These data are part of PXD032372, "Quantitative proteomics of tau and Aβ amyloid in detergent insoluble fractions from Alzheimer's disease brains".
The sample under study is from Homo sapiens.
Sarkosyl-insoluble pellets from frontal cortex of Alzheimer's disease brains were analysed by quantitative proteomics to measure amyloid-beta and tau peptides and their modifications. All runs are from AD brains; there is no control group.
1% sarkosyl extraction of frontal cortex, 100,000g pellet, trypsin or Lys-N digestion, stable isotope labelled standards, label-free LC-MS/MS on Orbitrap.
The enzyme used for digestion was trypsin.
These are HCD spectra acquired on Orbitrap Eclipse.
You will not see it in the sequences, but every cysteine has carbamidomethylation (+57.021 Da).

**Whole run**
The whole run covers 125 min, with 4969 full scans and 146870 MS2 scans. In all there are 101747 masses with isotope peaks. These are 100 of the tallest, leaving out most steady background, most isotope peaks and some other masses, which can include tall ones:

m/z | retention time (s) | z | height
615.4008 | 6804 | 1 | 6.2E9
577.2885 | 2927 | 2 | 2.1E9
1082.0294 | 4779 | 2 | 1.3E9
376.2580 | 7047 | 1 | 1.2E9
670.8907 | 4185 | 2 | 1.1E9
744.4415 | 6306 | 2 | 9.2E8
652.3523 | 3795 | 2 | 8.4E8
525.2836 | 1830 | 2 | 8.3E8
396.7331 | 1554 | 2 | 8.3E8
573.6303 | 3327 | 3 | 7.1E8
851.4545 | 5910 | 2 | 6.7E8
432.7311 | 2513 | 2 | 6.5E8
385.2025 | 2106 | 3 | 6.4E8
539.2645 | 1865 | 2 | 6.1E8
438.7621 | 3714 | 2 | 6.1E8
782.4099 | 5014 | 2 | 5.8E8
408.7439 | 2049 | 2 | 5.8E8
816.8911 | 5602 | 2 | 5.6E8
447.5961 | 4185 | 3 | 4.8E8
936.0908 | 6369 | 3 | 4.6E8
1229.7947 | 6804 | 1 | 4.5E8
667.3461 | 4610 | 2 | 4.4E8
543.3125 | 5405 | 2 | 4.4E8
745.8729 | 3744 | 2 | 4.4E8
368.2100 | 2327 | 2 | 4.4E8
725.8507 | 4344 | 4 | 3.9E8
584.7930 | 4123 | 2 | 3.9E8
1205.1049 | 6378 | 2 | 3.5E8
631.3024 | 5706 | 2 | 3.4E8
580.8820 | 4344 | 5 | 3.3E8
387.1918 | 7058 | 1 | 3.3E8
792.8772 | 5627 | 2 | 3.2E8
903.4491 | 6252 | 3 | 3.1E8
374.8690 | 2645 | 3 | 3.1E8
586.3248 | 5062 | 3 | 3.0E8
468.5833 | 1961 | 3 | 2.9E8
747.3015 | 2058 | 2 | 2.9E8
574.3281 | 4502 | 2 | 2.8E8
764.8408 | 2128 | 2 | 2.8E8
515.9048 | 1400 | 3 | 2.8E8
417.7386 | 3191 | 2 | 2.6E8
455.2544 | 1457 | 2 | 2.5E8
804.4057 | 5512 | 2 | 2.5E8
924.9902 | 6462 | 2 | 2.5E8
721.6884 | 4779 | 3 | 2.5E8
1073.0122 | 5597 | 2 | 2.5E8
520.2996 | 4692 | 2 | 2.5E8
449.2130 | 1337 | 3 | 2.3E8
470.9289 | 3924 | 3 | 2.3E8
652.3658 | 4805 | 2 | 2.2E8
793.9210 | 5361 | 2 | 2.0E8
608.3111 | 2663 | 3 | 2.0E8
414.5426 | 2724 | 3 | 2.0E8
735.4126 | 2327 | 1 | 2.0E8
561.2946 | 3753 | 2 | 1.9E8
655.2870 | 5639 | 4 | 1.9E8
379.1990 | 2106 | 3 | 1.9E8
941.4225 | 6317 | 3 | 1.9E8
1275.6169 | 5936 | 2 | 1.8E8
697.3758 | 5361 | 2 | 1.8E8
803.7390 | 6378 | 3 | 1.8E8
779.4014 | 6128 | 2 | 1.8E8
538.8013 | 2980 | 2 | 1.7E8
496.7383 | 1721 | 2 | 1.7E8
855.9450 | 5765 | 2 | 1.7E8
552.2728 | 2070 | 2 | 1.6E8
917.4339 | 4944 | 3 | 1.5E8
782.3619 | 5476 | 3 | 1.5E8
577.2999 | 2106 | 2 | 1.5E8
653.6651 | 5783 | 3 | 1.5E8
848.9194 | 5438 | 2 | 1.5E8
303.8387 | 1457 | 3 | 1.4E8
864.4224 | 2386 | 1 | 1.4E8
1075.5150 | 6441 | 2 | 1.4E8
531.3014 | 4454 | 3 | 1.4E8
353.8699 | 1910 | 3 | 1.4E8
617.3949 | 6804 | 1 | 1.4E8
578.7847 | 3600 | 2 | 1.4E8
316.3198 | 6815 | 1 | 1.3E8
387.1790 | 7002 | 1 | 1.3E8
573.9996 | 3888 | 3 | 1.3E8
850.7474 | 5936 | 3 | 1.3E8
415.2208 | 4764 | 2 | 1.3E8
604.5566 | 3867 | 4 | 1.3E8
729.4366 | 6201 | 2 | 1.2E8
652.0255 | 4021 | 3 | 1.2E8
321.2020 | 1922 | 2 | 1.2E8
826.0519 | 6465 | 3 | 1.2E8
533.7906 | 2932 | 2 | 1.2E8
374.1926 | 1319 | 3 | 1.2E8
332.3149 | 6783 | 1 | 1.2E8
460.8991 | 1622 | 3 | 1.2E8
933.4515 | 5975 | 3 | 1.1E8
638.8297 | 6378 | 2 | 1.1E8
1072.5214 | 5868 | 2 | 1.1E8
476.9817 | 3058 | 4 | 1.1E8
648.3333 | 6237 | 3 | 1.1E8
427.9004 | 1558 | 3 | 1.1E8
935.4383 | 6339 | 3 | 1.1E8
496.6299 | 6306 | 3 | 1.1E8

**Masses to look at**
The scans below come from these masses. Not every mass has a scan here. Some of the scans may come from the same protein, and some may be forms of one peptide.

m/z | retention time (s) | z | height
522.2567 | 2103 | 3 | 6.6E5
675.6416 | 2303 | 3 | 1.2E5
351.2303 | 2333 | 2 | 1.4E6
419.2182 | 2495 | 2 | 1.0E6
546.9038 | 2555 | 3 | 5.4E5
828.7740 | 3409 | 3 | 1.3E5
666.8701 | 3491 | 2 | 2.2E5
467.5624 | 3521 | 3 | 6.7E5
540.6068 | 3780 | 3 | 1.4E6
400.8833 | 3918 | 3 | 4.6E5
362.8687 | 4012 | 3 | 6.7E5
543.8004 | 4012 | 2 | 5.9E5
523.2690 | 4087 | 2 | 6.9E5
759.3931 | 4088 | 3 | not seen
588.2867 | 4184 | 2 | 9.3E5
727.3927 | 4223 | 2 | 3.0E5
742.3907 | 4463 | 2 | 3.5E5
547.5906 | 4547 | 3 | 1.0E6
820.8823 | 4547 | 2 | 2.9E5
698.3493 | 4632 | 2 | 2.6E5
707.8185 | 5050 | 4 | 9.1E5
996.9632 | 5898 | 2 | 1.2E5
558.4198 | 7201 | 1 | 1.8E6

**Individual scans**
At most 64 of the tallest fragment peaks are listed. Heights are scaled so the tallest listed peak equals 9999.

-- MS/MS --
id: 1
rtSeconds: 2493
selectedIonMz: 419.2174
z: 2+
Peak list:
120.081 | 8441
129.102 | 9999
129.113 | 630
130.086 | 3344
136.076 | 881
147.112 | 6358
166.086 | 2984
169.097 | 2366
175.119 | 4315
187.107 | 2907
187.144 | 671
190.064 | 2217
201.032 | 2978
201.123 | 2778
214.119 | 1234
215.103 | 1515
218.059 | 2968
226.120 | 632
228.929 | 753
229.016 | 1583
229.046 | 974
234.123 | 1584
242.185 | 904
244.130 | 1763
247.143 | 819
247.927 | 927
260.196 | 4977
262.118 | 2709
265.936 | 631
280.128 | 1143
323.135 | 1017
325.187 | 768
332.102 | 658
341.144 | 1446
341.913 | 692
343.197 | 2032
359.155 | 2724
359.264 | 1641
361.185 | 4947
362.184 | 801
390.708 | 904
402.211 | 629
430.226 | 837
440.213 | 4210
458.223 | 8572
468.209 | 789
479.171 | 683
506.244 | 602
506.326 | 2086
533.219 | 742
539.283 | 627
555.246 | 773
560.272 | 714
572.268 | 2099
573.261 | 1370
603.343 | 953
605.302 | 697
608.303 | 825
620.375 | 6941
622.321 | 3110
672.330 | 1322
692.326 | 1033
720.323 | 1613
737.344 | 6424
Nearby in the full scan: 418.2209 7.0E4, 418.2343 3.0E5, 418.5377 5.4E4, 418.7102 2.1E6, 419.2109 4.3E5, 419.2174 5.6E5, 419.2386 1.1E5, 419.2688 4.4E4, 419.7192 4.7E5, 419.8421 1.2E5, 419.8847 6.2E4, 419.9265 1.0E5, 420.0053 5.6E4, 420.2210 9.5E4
Candidate: GCNFVLK
Probability correct: 0.99
Annotated peaks: 129.102 (y1-H2O), 120.081 (F immonium), 620.375 (y5), 147.112 (y1), 260.196 (y2), 361.185 (int. NFV), 130.086 (y1-NH3), 218.059 (b2), 190.064 (a2), 506.326 (y4), 359.264 (y3), 603.343 (y5-NH3), 242.185 (y2-H2O), 390.708 (y6++), 479.171 (b4), 332.102 (b3)

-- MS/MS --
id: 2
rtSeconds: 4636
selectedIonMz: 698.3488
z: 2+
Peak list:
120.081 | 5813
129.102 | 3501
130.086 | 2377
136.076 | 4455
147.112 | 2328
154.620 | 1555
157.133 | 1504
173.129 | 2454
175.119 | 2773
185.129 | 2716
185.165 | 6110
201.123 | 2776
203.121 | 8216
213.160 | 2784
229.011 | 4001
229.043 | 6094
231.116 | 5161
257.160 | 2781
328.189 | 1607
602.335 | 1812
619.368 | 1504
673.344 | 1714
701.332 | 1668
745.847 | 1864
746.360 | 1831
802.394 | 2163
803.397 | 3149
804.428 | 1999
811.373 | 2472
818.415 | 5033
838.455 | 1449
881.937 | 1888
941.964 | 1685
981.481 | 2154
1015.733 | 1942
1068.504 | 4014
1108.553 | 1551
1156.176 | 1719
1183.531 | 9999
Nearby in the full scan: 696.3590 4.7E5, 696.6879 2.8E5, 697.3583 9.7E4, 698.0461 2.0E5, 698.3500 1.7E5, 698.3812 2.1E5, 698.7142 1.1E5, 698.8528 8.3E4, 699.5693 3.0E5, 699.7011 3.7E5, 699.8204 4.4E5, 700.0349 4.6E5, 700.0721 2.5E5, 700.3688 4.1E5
Candidate: LVDSYSEWLQR
Probability correct: 0.99
Annotated peaks: 1183.531 (y9), 185.165 (a2), 818.415 (y6), 136.076 (Y immonium), 1068.504 (y8), 213.160 (b2), 175.119 (y1), 981.481 (y7), 602.335 (y4), 328.189 (b3)

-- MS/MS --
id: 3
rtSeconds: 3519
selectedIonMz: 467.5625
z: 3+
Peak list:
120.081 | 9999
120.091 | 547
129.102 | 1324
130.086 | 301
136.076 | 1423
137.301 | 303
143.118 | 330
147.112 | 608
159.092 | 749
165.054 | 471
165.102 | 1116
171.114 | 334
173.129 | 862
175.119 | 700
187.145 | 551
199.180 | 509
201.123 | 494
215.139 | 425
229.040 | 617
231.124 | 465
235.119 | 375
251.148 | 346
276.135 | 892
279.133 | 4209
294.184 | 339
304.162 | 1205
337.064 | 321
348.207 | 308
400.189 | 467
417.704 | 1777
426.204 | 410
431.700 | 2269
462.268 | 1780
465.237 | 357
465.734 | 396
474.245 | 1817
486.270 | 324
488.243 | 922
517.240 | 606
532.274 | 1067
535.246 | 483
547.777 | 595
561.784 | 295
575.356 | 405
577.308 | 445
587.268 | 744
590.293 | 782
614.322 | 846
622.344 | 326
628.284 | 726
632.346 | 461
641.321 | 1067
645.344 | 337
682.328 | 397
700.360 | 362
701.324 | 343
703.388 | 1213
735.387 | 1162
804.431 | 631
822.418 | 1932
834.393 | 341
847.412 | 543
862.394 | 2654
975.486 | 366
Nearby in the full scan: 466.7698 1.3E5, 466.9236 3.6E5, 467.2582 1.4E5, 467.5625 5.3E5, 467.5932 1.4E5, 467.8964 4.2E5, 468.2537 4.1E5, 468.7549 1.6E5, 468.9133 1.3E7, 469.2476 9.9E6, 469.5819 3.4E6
Candidate: FQTNHPHIFPY
Probability correct: 0.95
Annotated peaks: 120.081 (F immonium), 279.133 (y2), 862.394 (b7), 431.700 (b7++), 136.076 (Y immonium), 488.243 (b8++), 276.135 (b2), 628.284 (b5), 426.204 (y3), 235.119 (int. HP), 975.486 (b8), 251.148 (int. HI), 561.784 (b9++)

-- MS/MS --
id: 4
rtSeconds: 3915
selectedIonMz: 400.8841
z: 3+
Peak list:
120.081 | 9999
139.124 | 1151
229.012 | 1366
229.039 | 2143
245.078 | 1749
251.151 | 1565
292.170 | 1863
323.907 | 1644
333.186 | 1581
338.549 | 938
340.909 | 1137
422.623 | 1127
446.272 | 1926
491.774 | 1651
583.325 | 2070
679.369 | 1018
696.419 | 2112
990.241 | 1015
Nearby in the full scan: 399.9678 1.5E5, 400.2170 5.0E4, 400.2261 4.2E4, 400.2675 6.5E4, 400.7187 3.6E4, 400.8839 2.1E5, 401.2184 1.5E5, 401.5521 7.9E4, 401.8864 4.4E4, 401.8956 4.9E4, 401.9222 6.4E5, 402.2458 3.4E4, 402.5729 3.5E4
Candidate: FDELLHLASR
Probability correct: 0.90
Annotated peaks: 120.081 (F immonium), 696.419 (y6), 583.325 (y5), 446.272 (y4), 292.170 (y5++), 245.078 (int. DE), 333.186 (y3), 251.151 (int. LH)

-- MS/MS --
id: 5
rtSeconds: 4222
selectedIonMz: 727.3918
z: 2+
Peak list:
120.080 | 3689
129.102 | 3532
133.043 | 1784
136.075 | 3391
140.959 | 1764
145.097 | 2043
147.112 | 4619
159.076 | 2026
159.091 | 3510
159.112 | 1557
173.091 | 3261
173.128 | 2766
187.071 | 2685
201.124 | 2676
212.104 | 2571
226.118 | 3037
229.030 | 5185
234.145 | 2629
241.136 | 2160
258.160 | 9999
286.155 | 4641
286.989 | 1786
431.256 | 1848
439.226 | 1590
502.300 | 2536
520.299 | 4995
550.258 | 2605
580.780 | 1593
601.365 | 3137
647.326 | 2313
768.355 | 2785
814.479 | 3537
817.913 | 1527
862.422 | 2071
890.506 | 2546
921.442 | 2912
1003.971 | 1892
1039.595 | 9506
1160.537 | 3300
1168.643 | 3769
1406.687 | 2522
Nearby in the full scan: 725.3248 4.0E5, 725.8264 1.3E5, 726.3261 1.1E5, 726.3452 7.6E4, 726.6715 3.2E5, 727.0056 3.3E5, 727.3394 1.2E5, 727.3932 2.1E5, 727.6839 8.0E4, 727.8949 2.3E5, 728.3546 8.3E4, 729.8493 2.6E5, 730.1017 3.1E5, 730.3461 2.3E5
Candidate: WVEPQNVVAAAAAK
Probability correct: 0.99
Annotated peaks: 258.160 (a2), 1039.595 (y11), 520.299 (y11++), 286.155 (b2), 147.112 (y1), 1168.643 (y12), 814.479 (y9), 129.102 (y1-H2O), 159.091 (W immonium), 601.365 (y7), 226.118 (int. PQ), 201.124 (y2-NH3), 502.300 (y6), 431.256 (y5)

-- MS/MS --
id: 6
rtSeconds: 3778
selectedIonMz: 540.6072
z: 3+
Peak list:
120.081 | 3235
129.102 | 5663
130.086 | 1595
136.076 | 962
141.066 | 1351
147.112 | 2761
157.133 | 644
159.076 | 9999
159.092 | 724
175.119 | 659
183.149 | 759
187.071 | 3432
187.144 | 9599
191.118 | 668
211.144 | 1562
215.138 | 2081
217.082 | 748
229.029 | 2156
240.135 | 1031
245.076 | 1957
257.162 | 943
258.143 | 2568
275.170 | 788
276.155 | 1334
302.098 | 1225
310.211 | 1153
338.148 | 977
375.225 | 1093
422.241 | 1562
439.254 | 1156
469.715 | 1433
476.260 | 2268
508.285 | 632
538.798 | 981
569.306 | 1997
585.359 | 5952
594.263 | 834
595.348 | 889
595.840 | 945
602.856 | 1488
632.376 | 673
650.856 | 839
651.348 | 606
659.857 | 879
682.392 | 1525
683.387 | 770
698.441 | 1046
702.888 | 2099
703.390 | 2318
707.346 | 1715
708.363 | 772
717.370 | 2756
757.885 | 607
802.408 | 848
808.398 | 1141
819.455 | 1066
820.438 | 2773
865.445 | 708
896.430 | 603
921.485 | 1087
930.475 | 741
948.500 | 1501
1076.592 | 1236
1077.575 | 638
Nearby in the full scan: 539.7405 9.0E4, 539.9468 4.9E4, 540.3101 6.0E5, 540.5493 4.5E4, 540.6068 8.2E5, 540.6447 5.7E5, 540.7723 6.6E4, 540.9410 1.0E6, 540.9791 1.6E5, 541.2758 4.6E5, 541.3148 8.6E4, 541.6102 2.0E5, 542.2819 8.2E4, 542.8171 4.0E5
Candidate: DADEIKEHLFFQK
Probability correct: 0.99
Annotated peaks: 159.076 (a2), 129.102 (y1-H2O), 187.071 (b2), 120.081 (F immonium), 147.112 (y1), 717.370 (y11++), 258.143 (y2-NH3), 569.306 (y4), 245.076 (int. DE), 130.086 (y1-NH3), 422.241 (y3), 682.392 (y5), 948.500 (y7), 469.715 (b8++), 1076.592 (y8), 302.098 (b3), 819.455 (y6), 538.798 (y8++), 257.162 (y2-H2O), 595.348 (y9++), 659.857 (y10++), 650.856 (y10-H2O++), 275.170 (y2), 708.363 (y11-H2O++), 217.082 (int. DE-CO), 930.475 (y7-H2O), 508.285 (int. IKEH), 651.348 (y10-NH3++)
Probable co-eluting peptide: TLAEHQQLIPLVEK (3+), giving 215.138 (b2), 276.155 (y2), 375.225 (y3), 585.359 (y5), 698.441 (y6), 808.398 (b7), 921.485 (b8)

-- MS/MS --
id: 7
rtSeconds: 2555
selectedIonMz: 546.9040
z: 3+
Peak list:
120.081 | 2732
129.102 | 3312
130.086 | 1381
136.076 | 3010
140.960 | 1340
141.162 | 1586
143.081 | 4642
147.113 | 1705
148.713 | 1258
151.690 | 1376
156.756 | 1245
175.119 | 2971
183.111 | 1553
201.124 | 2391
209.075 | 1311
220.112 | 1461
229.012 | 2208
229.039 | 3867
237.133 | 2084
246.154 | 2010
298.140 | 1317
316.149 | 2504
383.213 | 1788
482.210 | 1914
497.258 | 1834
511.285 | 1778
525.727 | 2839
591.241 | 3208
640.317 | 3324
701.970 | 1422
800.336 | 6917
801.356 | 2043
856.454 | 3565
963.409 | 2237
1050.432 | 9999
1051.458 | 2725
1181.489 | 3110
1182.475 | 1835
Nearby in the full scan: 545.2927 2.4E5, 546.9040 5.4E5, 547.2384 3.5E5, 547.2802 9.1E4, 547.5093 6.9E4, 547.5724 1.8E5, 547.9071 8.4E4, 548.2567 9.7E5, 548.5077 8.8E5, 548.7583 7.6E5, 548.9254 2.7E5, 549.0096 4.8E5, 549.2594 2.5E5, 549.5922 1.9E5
Candidate: AASDLMSYCEQHAR
Probability correct: 0.99
Annotated peaks: 1050.432 (y8), 800.336 (y6), 143.081 (b2), 640.317 (y5), 591.241 (y9++), 1181.489 (y9), 136.076 (Y immonium), 175.119 (y1), 525.727 (y8++), 316.149 (int. SDL), 963.409 (y7), 246.154 (y2), 482.210 (y7++), 383.213 (y3), 298.140 (int. SDL-H2O)

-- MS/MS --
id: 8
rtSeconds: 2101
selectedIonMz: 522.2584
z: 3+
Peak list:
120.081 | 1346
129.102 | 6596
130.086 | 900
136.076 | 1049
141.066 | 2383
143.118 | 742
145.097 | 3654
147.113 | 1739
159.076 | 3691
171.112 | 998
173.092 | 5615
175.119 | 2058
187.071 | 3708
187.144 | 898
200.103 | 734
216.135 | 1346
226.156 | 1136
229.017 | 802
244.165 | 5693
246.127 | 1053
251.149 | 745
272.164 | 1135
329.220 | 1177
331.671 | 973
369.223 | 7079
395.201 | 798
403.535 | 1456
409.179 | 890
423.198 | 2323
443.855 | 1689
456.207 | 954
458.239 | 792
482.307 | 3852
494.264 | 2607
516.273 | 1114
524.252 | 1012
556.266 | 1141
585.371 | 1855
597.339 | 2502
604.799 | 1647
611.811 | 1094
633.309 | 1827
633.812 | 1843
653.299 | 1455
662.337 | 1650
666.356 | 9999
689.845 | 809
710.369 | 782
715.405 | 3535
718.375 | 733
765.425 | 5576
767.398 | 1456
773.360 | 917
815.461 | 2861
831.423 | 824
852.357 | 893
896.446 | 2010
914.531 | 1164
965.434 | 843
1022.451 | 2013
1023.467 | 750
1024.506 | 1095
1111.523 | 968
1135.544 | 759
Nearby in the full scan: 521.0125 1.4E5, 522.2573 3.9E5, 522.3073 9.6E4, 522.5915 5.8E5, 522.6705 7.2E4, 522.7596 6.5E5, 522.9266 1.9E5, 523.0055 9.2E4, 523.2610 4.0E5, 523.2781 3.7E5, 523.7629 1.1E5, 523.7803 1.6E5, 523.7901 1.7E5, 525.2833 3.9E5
Candidate: GELGPSQEGSEHIPK
Probability correct: 0.99
Annotated peaks: 129.102 (y1-H2O), 244.165 (y2), 187.071 (b2), 159.076 (a2), 896.446 (y8), 633.812 (y12++ isotope), 633.309 (y12++), 147.113 (y1), 604.799 (y11++), 767.398 (y7), 556.266 (y10++), 226.156 (y2-H2O), 272.164 (a3), 1024.506 (y9), 1111.523 (y10), 130.086 (y1-NH3), 689.845 (y13++), 710.369 (y6)

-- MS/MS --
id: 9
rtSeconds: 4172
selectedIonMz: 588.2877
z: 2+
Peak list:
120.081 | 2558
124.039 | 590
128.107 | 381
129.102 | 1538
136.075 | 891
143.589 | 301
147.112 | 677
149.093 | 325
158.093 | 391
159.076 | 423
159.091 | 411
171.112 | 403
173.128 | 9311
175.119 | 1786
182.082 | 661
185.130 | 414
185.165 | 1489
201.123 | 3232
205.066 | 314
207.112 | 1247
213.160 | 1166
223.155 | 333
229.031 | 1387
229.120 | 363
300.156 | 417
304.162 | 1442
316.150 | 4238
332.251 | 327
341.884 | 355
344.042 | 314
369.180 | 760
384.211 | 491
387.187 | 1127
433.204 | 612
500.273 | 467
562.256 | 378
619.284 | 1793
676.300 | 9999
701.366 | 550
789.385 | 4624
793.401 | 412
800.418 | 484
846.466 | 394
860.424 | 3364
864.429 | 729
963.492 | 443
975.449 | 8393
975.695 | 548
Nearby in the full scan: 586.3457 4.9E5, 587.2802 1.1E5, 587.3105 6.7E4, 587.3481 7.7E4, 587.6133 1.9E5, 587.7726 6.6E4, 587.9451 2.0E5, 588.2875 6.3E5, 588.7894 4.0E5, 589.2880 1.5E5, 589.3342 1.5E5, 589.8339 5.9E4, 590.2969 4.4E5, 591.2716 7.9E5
Candidate: SLDALGWEER
Probability correct: 0.99
Annotated peaks: 676.300 (y5), 173.128 (a2), 975.449 (y8), 789.385 (y6), 316.150 (b3), 860.424 (y7), 201.123 (b2), 619.284 (y4), 175.119 (y1), 304.162 (y2), 387.187 (b4), 369.180 (b4-H2O), 433.204 (y3), 500.273 (b5), 300.156 (int. LDA), 185.130 (int. AL), 159.091 (W immonium), 171.112 (int. LG), 158.093 (y1-NH3), 229.120 (int. LD)

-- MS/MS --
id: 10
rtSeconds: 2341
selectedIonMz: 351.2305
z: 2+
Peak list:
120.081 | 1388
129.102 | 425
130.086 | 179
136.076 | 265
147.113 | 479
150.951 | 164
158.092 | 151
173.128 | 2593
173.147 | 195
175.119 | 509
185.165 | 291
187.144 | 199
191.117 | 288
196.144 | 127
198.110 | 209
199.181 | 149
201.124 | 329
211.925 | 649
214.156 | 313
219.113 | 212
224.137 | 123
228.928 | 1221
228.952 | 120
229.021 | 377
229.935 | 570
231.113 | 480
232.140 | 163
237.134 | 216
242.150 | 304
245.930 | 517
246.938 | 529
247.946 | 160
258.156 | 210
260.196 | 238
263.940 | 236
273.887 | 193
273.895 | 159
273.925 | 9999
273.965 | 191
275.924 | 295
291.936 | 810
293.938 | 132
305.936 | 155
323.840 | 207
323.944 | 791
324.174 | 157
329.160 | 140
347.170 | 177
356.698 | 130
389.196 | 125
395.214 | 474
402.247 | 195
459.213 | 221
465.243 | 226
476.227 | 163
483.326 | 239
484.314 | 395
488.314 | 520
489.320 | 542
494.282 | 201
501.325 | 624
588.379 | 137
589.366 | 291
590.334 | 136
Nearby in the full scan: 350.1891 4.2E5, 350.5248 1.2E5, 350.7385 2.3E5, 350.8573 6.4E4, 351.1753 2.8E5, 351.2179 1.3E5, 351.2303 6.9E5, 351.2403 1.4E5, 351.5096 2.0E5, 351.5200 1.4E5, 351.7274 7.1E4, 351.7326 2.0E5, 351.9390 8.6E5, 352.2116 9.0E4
Candidate: none found

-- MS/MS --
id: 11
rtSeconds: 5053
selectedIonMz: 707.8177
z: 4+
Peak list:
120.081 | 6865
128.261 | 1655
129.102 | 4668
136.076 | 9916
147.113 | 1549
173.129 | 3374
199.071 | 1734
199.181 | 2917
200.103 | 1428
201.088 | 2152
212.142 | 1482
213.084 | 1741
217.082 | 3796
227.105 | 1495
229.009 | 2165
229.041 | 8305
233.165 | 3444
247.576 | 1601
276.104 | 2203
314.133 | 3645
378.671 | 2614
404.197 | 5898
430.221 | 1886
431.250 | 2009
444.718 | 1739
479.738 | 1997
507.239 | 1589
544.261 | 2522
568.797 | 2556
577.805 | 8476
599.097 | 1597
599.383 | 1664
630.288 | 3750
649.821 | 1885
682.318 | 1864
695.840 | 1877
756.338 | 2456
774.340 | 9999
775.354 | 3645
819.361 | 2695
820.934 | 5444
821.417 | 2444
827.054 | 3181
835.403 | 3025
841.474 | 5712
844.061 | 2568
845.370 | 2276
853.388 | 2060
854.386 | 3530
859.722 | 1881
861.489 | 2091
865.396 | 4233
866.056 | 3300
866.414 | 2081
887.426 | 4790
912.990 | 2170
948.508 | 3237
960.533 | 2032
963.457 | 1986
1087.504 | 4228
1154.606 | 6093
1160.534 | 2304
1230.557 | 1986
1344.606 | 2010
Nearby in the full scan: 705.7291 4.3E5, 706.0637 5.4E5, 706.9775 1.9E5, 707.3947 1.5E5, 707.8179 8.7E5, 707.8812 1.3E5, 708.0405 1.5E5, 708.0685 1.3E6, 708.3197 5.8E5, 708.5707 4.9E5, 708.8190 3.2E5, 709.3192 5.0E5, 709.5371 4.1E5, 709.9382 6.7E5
Candidate: no reliable match

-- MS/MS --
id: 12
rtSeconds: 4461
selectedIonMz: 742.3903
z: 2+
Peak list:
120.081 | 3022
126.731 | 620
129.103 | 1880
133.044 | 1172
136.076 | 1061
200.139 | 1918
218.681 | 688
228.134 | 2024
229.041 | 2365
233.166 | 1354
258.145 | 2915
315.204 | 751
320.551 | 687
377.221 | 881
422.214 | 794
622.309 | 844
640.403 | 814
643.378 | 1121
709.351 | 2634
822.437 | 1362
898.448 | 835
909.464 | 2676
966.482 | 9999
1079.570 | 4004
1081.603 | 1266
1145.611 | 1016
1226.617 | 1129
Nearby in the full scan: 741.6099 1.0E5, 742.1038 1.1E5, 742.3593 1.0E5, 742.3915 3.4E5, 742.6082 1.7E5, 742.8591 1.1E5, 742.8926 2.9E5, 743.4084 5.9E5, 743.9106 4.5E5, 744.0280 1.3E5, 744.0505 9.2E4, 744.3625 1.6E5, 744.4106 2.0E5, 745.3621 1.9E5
Candidate: SGLFLGSISSSSSVR
Probability correct: 0.99
Annotated peaks: 966.482 (y10), 1079.570 (y11), 120.081 (F immonium), 258.145 (b3), 909.464 (y9), 709.351 (y7), 822.437 (y8), 1226.617 (y12), 622.309 (y6)

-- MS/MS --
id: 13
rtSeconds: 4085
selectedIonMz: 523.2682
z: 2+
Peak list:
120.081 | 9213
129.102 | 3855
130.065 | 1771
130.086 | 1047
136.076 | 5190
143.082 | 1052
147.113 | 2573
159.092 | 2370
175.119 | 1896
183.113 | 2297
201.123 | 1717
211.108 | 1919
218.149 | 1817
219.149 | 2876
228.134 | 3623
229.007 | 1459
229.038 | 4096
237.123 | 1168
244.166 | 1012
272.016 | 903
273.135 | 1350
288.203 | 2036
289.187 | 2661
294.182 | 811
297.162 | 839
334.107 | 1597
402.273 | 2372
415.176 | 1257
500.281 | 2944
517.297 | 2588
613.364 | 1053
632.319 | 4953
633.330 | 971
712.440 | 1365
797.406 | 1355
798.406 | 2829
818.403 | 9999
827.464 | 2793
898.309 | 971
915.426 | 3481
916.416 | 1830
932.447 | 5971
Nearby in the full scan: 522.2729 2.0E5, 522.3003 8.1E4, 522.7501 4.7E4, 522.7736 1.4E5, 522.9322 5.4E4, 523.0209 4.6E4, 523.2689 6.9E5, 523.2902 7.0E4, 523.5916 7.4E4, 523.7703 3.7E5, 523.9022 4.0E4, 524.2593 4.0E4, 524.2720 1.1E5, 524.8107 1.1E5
Candidate: INWDDLAAK
Probability correct: 0.99
Annotated peaks: 818.403 (y7), 932.447 (y8), 632.319 (y6), 129.102 (y1-H2O), 228.134 (b2), 915.426 (y8-NH3), 289.187 (y3), 517.297 (y5), 147.113 (y1), 402.273 (y4), 159.092 (W immonium), 211.108 (b2-NH3), 218.149 (y2), 201.123 (y2-NH3), 143.082 (int. AA), 130.086 (y1-NH3)

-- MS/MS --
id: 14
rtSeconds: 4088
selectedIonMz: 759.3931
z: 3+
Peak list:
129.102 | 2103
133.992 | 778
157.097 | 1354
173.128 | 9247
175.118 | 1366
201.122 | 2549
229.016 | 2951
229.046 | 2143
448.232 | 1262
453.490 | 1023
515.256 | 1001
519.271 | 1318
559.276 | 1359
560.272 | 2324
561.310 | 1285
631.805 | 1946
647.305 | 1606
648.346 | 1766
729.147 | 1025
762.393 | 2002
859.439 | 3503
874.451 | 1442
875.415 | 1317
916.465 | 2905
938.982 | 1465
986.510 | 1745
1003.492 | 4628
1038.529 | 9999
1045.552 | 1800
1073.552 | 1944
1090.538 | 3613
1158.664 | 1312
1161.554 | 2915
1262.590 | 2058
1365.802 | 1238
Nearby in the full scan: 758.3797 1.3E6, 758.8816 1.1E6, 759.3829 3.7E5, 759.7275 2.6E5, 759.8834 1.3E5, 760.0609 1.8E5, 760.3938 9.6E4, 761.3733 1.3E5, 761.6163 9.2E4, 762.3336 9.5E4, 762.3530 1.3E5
Candidate: SISLTRPGSSSLSSGPNSILCR
Probability correct: 0.99
Annotated peaks: 1038.529 (y20++), 173.128 (a2), 1003.492 (y9), 1090.538 (y10), 859.439 (y7), 916.465 (y8), 201.122 (b2), 762.393 (y6), 1073.552 (b11), 1045.552 (a11), 648.346 (y5), 986.510 (b10), 175.118 (y1), 561.310 (y4), 448.232 (y3)

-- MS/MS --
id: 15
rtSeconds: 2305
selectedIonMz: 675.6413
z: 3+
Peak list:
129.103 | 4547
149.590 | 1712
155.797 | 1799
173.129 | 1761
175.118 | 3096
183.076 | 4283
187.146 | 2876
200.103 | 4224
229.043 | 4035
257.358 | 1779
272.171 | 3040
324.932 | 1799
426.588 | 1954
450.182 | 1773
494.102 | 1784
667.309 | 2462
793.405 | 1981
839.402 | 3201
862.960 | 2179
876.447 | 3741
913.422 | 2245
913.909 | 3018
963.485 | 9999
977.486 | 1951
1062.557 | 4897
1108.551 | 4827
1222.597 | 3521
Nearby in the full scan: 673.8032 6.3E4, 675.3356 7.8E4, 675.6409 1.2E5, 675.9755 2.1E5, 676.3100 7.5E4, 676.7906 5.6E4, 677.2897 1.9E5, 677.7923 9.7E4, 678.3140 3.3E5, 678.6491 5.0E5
Candidate: AQSCENLCVSGSLNDSKR
Probability correct: 0.90
Annotated peaks: 963.485 (y9), 1062.557 (y10), 183.076 (b2-NH3), 200.103 (b2), 876.447 (y8), 1222.597 (y11), 175.118 (y1), 913.422 (y16++)

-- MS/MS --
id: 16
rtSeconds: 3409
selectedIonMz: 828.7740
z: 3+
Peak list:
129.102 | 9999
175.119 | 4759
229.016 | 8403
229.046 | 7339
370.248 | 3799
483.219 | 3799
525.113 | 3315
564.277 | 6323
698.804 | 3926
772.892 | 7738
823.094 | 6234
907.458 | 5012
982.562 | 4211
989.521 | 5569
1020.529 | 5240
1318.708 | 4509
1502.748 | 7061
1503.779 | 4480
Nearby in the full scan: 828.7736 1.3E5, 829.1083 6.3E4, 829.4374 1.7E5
Candidate: KLQQENLKPQEQLTLEPYER
Probability correct: 0.90
Annotated peaks: 1502.748 (y12), 564.277 (y4), 823.094 (precursor-NH3+++), 1020.529 (y8), 907.458 (y7), 175.119 (y1), 1318.708 (b11-H2O), 982.562 (b8), 370.248 (b3), 483.219 (int. PQEQ)

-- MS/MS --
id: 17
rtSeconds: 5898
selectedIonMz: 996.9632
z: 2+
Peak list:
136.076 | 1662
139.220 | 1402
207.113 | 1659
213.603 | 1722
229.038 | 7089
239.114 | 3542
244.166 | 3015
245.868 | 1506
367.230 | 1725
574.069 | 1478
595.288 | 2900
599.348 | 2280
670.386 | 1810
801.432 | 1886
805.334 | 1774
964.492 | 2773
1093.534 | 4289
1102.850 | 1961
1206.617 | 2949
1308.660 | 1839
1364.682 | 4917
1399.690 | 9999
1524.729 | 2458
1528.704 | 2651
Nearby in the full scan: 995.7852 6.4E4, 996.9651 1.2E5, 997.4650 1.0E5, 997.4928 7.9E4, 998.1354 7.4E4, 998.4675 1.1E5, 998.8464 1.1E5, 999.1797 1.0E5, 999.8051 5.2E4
Candidate: AYSFCGTIEYMAPDIVR
Probability correct: 0.99
Annotated peaks: 1364.682 (y12), 1093.534 (y9), 1206.617 (y10), 964.492 (y8), 1524.729 (y13), 599.348 (y5), 801.432 (y7), 670.386 (y6), 136.076 (Y immonium), 207.113 (a2)

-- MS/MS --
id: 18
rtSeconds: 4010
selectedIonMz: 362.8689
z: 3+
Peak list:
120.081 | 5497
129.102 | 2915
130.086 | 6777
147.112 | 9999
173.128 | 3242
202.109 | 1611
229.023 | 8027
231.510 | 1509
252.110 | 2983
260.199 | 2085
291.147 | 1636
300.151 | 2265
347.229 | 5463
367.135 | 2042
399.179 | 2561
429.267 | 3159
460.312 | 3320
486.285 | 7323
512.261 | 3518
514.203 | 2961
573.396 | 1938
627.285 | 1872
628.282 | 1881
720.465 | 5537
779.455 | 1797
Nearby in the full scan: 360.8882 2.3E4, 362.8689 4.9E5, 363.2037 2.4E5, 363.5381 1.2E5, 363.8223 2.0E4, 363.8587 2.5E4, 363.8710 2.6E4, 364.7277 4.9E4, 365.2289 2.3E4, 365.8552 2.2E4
Candidate: N(+0.98)GGHFLISIK
Probability correct: 0.99
Annotated peaks: 147.112 (y1), 486.285 (y9++), 130.086 (y1-NH3), 720.465 (y6), 120.081 (F immonium), 347.229 (y3), 460.312 (y4), 429.267 (y7++), 252.110 (int. GGH), 514.203 (b5), 129.102 (y1-H2O), 399.179 (int. GGHF), 260.199 (y2), 367.135 (b4), 573.396 (y5), 627.285 (b6)

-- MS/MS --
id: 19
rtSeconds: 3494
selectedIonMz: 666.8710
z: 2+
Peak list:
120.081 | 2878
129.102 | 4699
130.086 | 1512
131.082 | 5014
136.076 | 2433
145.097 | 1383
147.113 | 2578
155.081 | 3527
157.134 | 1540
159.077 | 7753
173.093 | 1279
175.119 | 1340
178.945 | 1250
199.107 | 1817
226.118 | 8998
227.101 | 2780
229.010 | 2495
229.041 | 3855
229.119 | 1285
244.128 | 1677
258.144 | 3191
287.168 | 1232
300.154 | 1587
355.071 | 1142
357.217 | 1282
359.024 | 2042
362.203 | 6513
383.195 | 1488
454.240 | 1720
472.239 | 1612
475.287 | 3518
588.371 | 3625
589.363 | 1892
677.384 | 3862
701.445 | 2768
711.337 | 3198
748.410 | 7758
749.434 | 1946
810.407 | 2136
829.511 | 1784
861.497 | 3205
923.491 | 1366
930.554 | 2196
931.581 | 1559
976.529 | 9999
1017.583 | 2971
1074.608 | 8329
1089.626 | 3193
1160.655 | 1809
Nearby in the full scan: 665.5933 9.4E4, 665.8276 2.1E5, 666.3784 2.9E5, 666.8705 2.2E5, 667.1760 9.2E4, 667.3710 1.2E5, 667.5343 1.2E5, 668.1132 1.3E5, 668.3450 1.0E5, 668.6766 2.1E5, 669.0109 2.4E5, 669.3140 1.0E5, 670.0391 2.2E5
Candidate: AATLDLKSKEEK
Probability correct: 0.75
Could also be: ATALDLKSKEEK, 0.15
Annotated peaks (first sequence): 976.529 (y8), 226.118 (b3-H2O), 748.410 (y6), 129.102 (y1-H2O), 861.497 (y7), 1089.626 (y9), 258.144 (y2-H2O), 147.113 (y1), 244.128 (b3), 472.239 (b5), 130.086 (y1-NH3), 357.217 (b4)

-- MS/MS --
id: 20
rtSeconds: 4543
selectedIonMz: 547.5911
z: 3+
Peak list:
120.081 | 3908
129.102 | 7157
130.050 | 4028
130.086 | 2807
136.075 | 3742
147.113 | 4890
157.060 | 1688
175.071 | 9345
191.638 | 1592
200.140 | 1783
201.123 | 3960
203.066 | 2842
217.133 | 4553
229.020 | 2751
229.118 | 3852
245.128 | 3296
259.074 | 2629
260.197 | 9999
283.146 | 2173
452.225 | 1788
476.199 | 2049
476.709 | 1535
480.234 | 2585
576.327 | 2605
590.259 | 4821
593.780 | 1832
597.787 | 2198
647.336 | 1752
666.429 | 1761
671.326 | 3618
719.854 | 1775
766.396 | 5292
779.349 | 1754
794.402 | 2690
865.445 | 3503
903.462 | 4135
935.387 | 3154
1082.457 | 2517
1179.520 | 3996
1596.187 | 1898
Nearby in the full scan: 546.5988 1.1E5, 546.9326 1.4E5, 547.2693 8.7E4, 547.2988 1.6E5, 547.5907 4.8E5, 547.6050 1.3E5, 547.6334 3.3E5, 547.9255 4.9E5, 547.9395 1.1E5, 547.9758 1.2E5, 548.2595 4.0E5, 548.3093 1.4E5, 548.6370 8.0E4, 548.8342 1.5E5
Candidate: DSPFYQHYDLDLK
Probability correct: 0.99
Annotated peaks: 260.197 (y2), 175.071 (a2), 129.102 (y1-H2O), 766.396 (y6), 147.113 (y1), 217.133 (int. PF-CO), 903.462 (y7), 201.123 (int. DL-CO), 120.081 (F immonium), 229.118 (int. DL), 136.075 (Y immonium), 671.326 (y10++), 245.128 (int. PF), 203.066 (b2), 130.086 (y1-NH3), 597.787 (y9++), 719.854 (y11++)

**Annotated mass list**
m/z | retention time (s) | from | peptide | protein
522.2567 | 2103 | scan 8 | GELGPSQEGSEHIPK | SORBS1
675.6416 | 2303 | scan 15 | AQSCENLCVSGSLNDSKR | SORBS1
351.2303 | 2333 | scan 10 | unlabelled | -
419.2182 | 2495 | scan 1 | GCNFVLK | PANK4
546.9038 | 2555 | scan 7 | AASDLMSYCEQHAR | GNG7
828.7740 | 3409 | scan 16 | KLQQENLKPQEQLTLEPYER | FBLL1
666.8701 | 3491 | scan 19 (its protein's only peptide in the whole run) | AATLDLKSKEEK (uncertain) | CCDC9, if the peptide is right (rests on one peptide)
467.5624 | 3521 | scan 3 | FQTNHPHIFPY | PANK4
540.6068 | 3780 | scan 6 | DADEIKEHLFFQK | RPS6KA5
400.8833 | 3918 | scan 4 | FDELLHLASR | PANK4
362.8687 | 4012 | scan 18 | N(+0.98)GGHFLISIK | FBLL1
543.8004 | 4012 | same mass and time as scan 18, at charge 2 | N(+0.98)GGHFLISIK | FBLL1
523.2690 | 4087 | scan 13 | INWDDLAAK | RPS6KA5
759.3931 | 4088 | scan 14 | SISLTRPGSSSLSSGPNSILCR | PLEKHA2
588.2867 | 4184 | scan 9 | SLDALGWEER | PANK4
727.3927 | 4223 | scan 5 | WVEPQNVVAAAAAK | MAGED4
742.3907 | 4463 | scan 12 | SGLFLGSISSSSSVR | SORBS1
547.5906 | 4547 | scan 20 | DSPFYQHYDLDLK | RPS6KA5
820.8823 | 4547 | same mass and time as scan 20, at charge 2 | DSPFYQHYDLDLK | RPS6KA5
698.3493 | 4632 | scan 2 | LVDSYSEWLQR | PANK4
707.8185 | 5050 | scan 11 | unlabelled | -
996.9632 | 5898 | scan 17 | AYSFCGTIEYMAPDIVR | RPS6KA5
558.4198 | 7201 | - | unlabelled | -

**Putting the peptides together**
- Scans 1, 2, 3, 4 and 9: 5 peptides of 4'-phosphopantetheine phosphatase (PANK4, Q9NVE7). These scans cover residues 154-160, 179-189, 235-244, 544-553 and 599-609 of its 773 residues.
- Scans 6, 13, 17 and 20: 4 peptides of Ribosomal protein S6 kinase alpha-5 (RPS6KA5, O75582). These scans cover residues 210-226, 308-329 and 416-428 of its 802 residues.
- Scans 8, 12 and 15: 3 peptides of Isoform 12 of Sorbin and SH3 domain-containing protein 1 (SORBS1, Q9BX66-12). These scans cover residues 552-569, 634-648 and 664-678 of its 1294 residues.
- Scans 16 and 18: 2 peptides of RNA 2'-O-methyltransferase FBLL1 (FBLL1, A6NHQ2). These scans cover residues 268-277 and 297-316 of its 334 residues.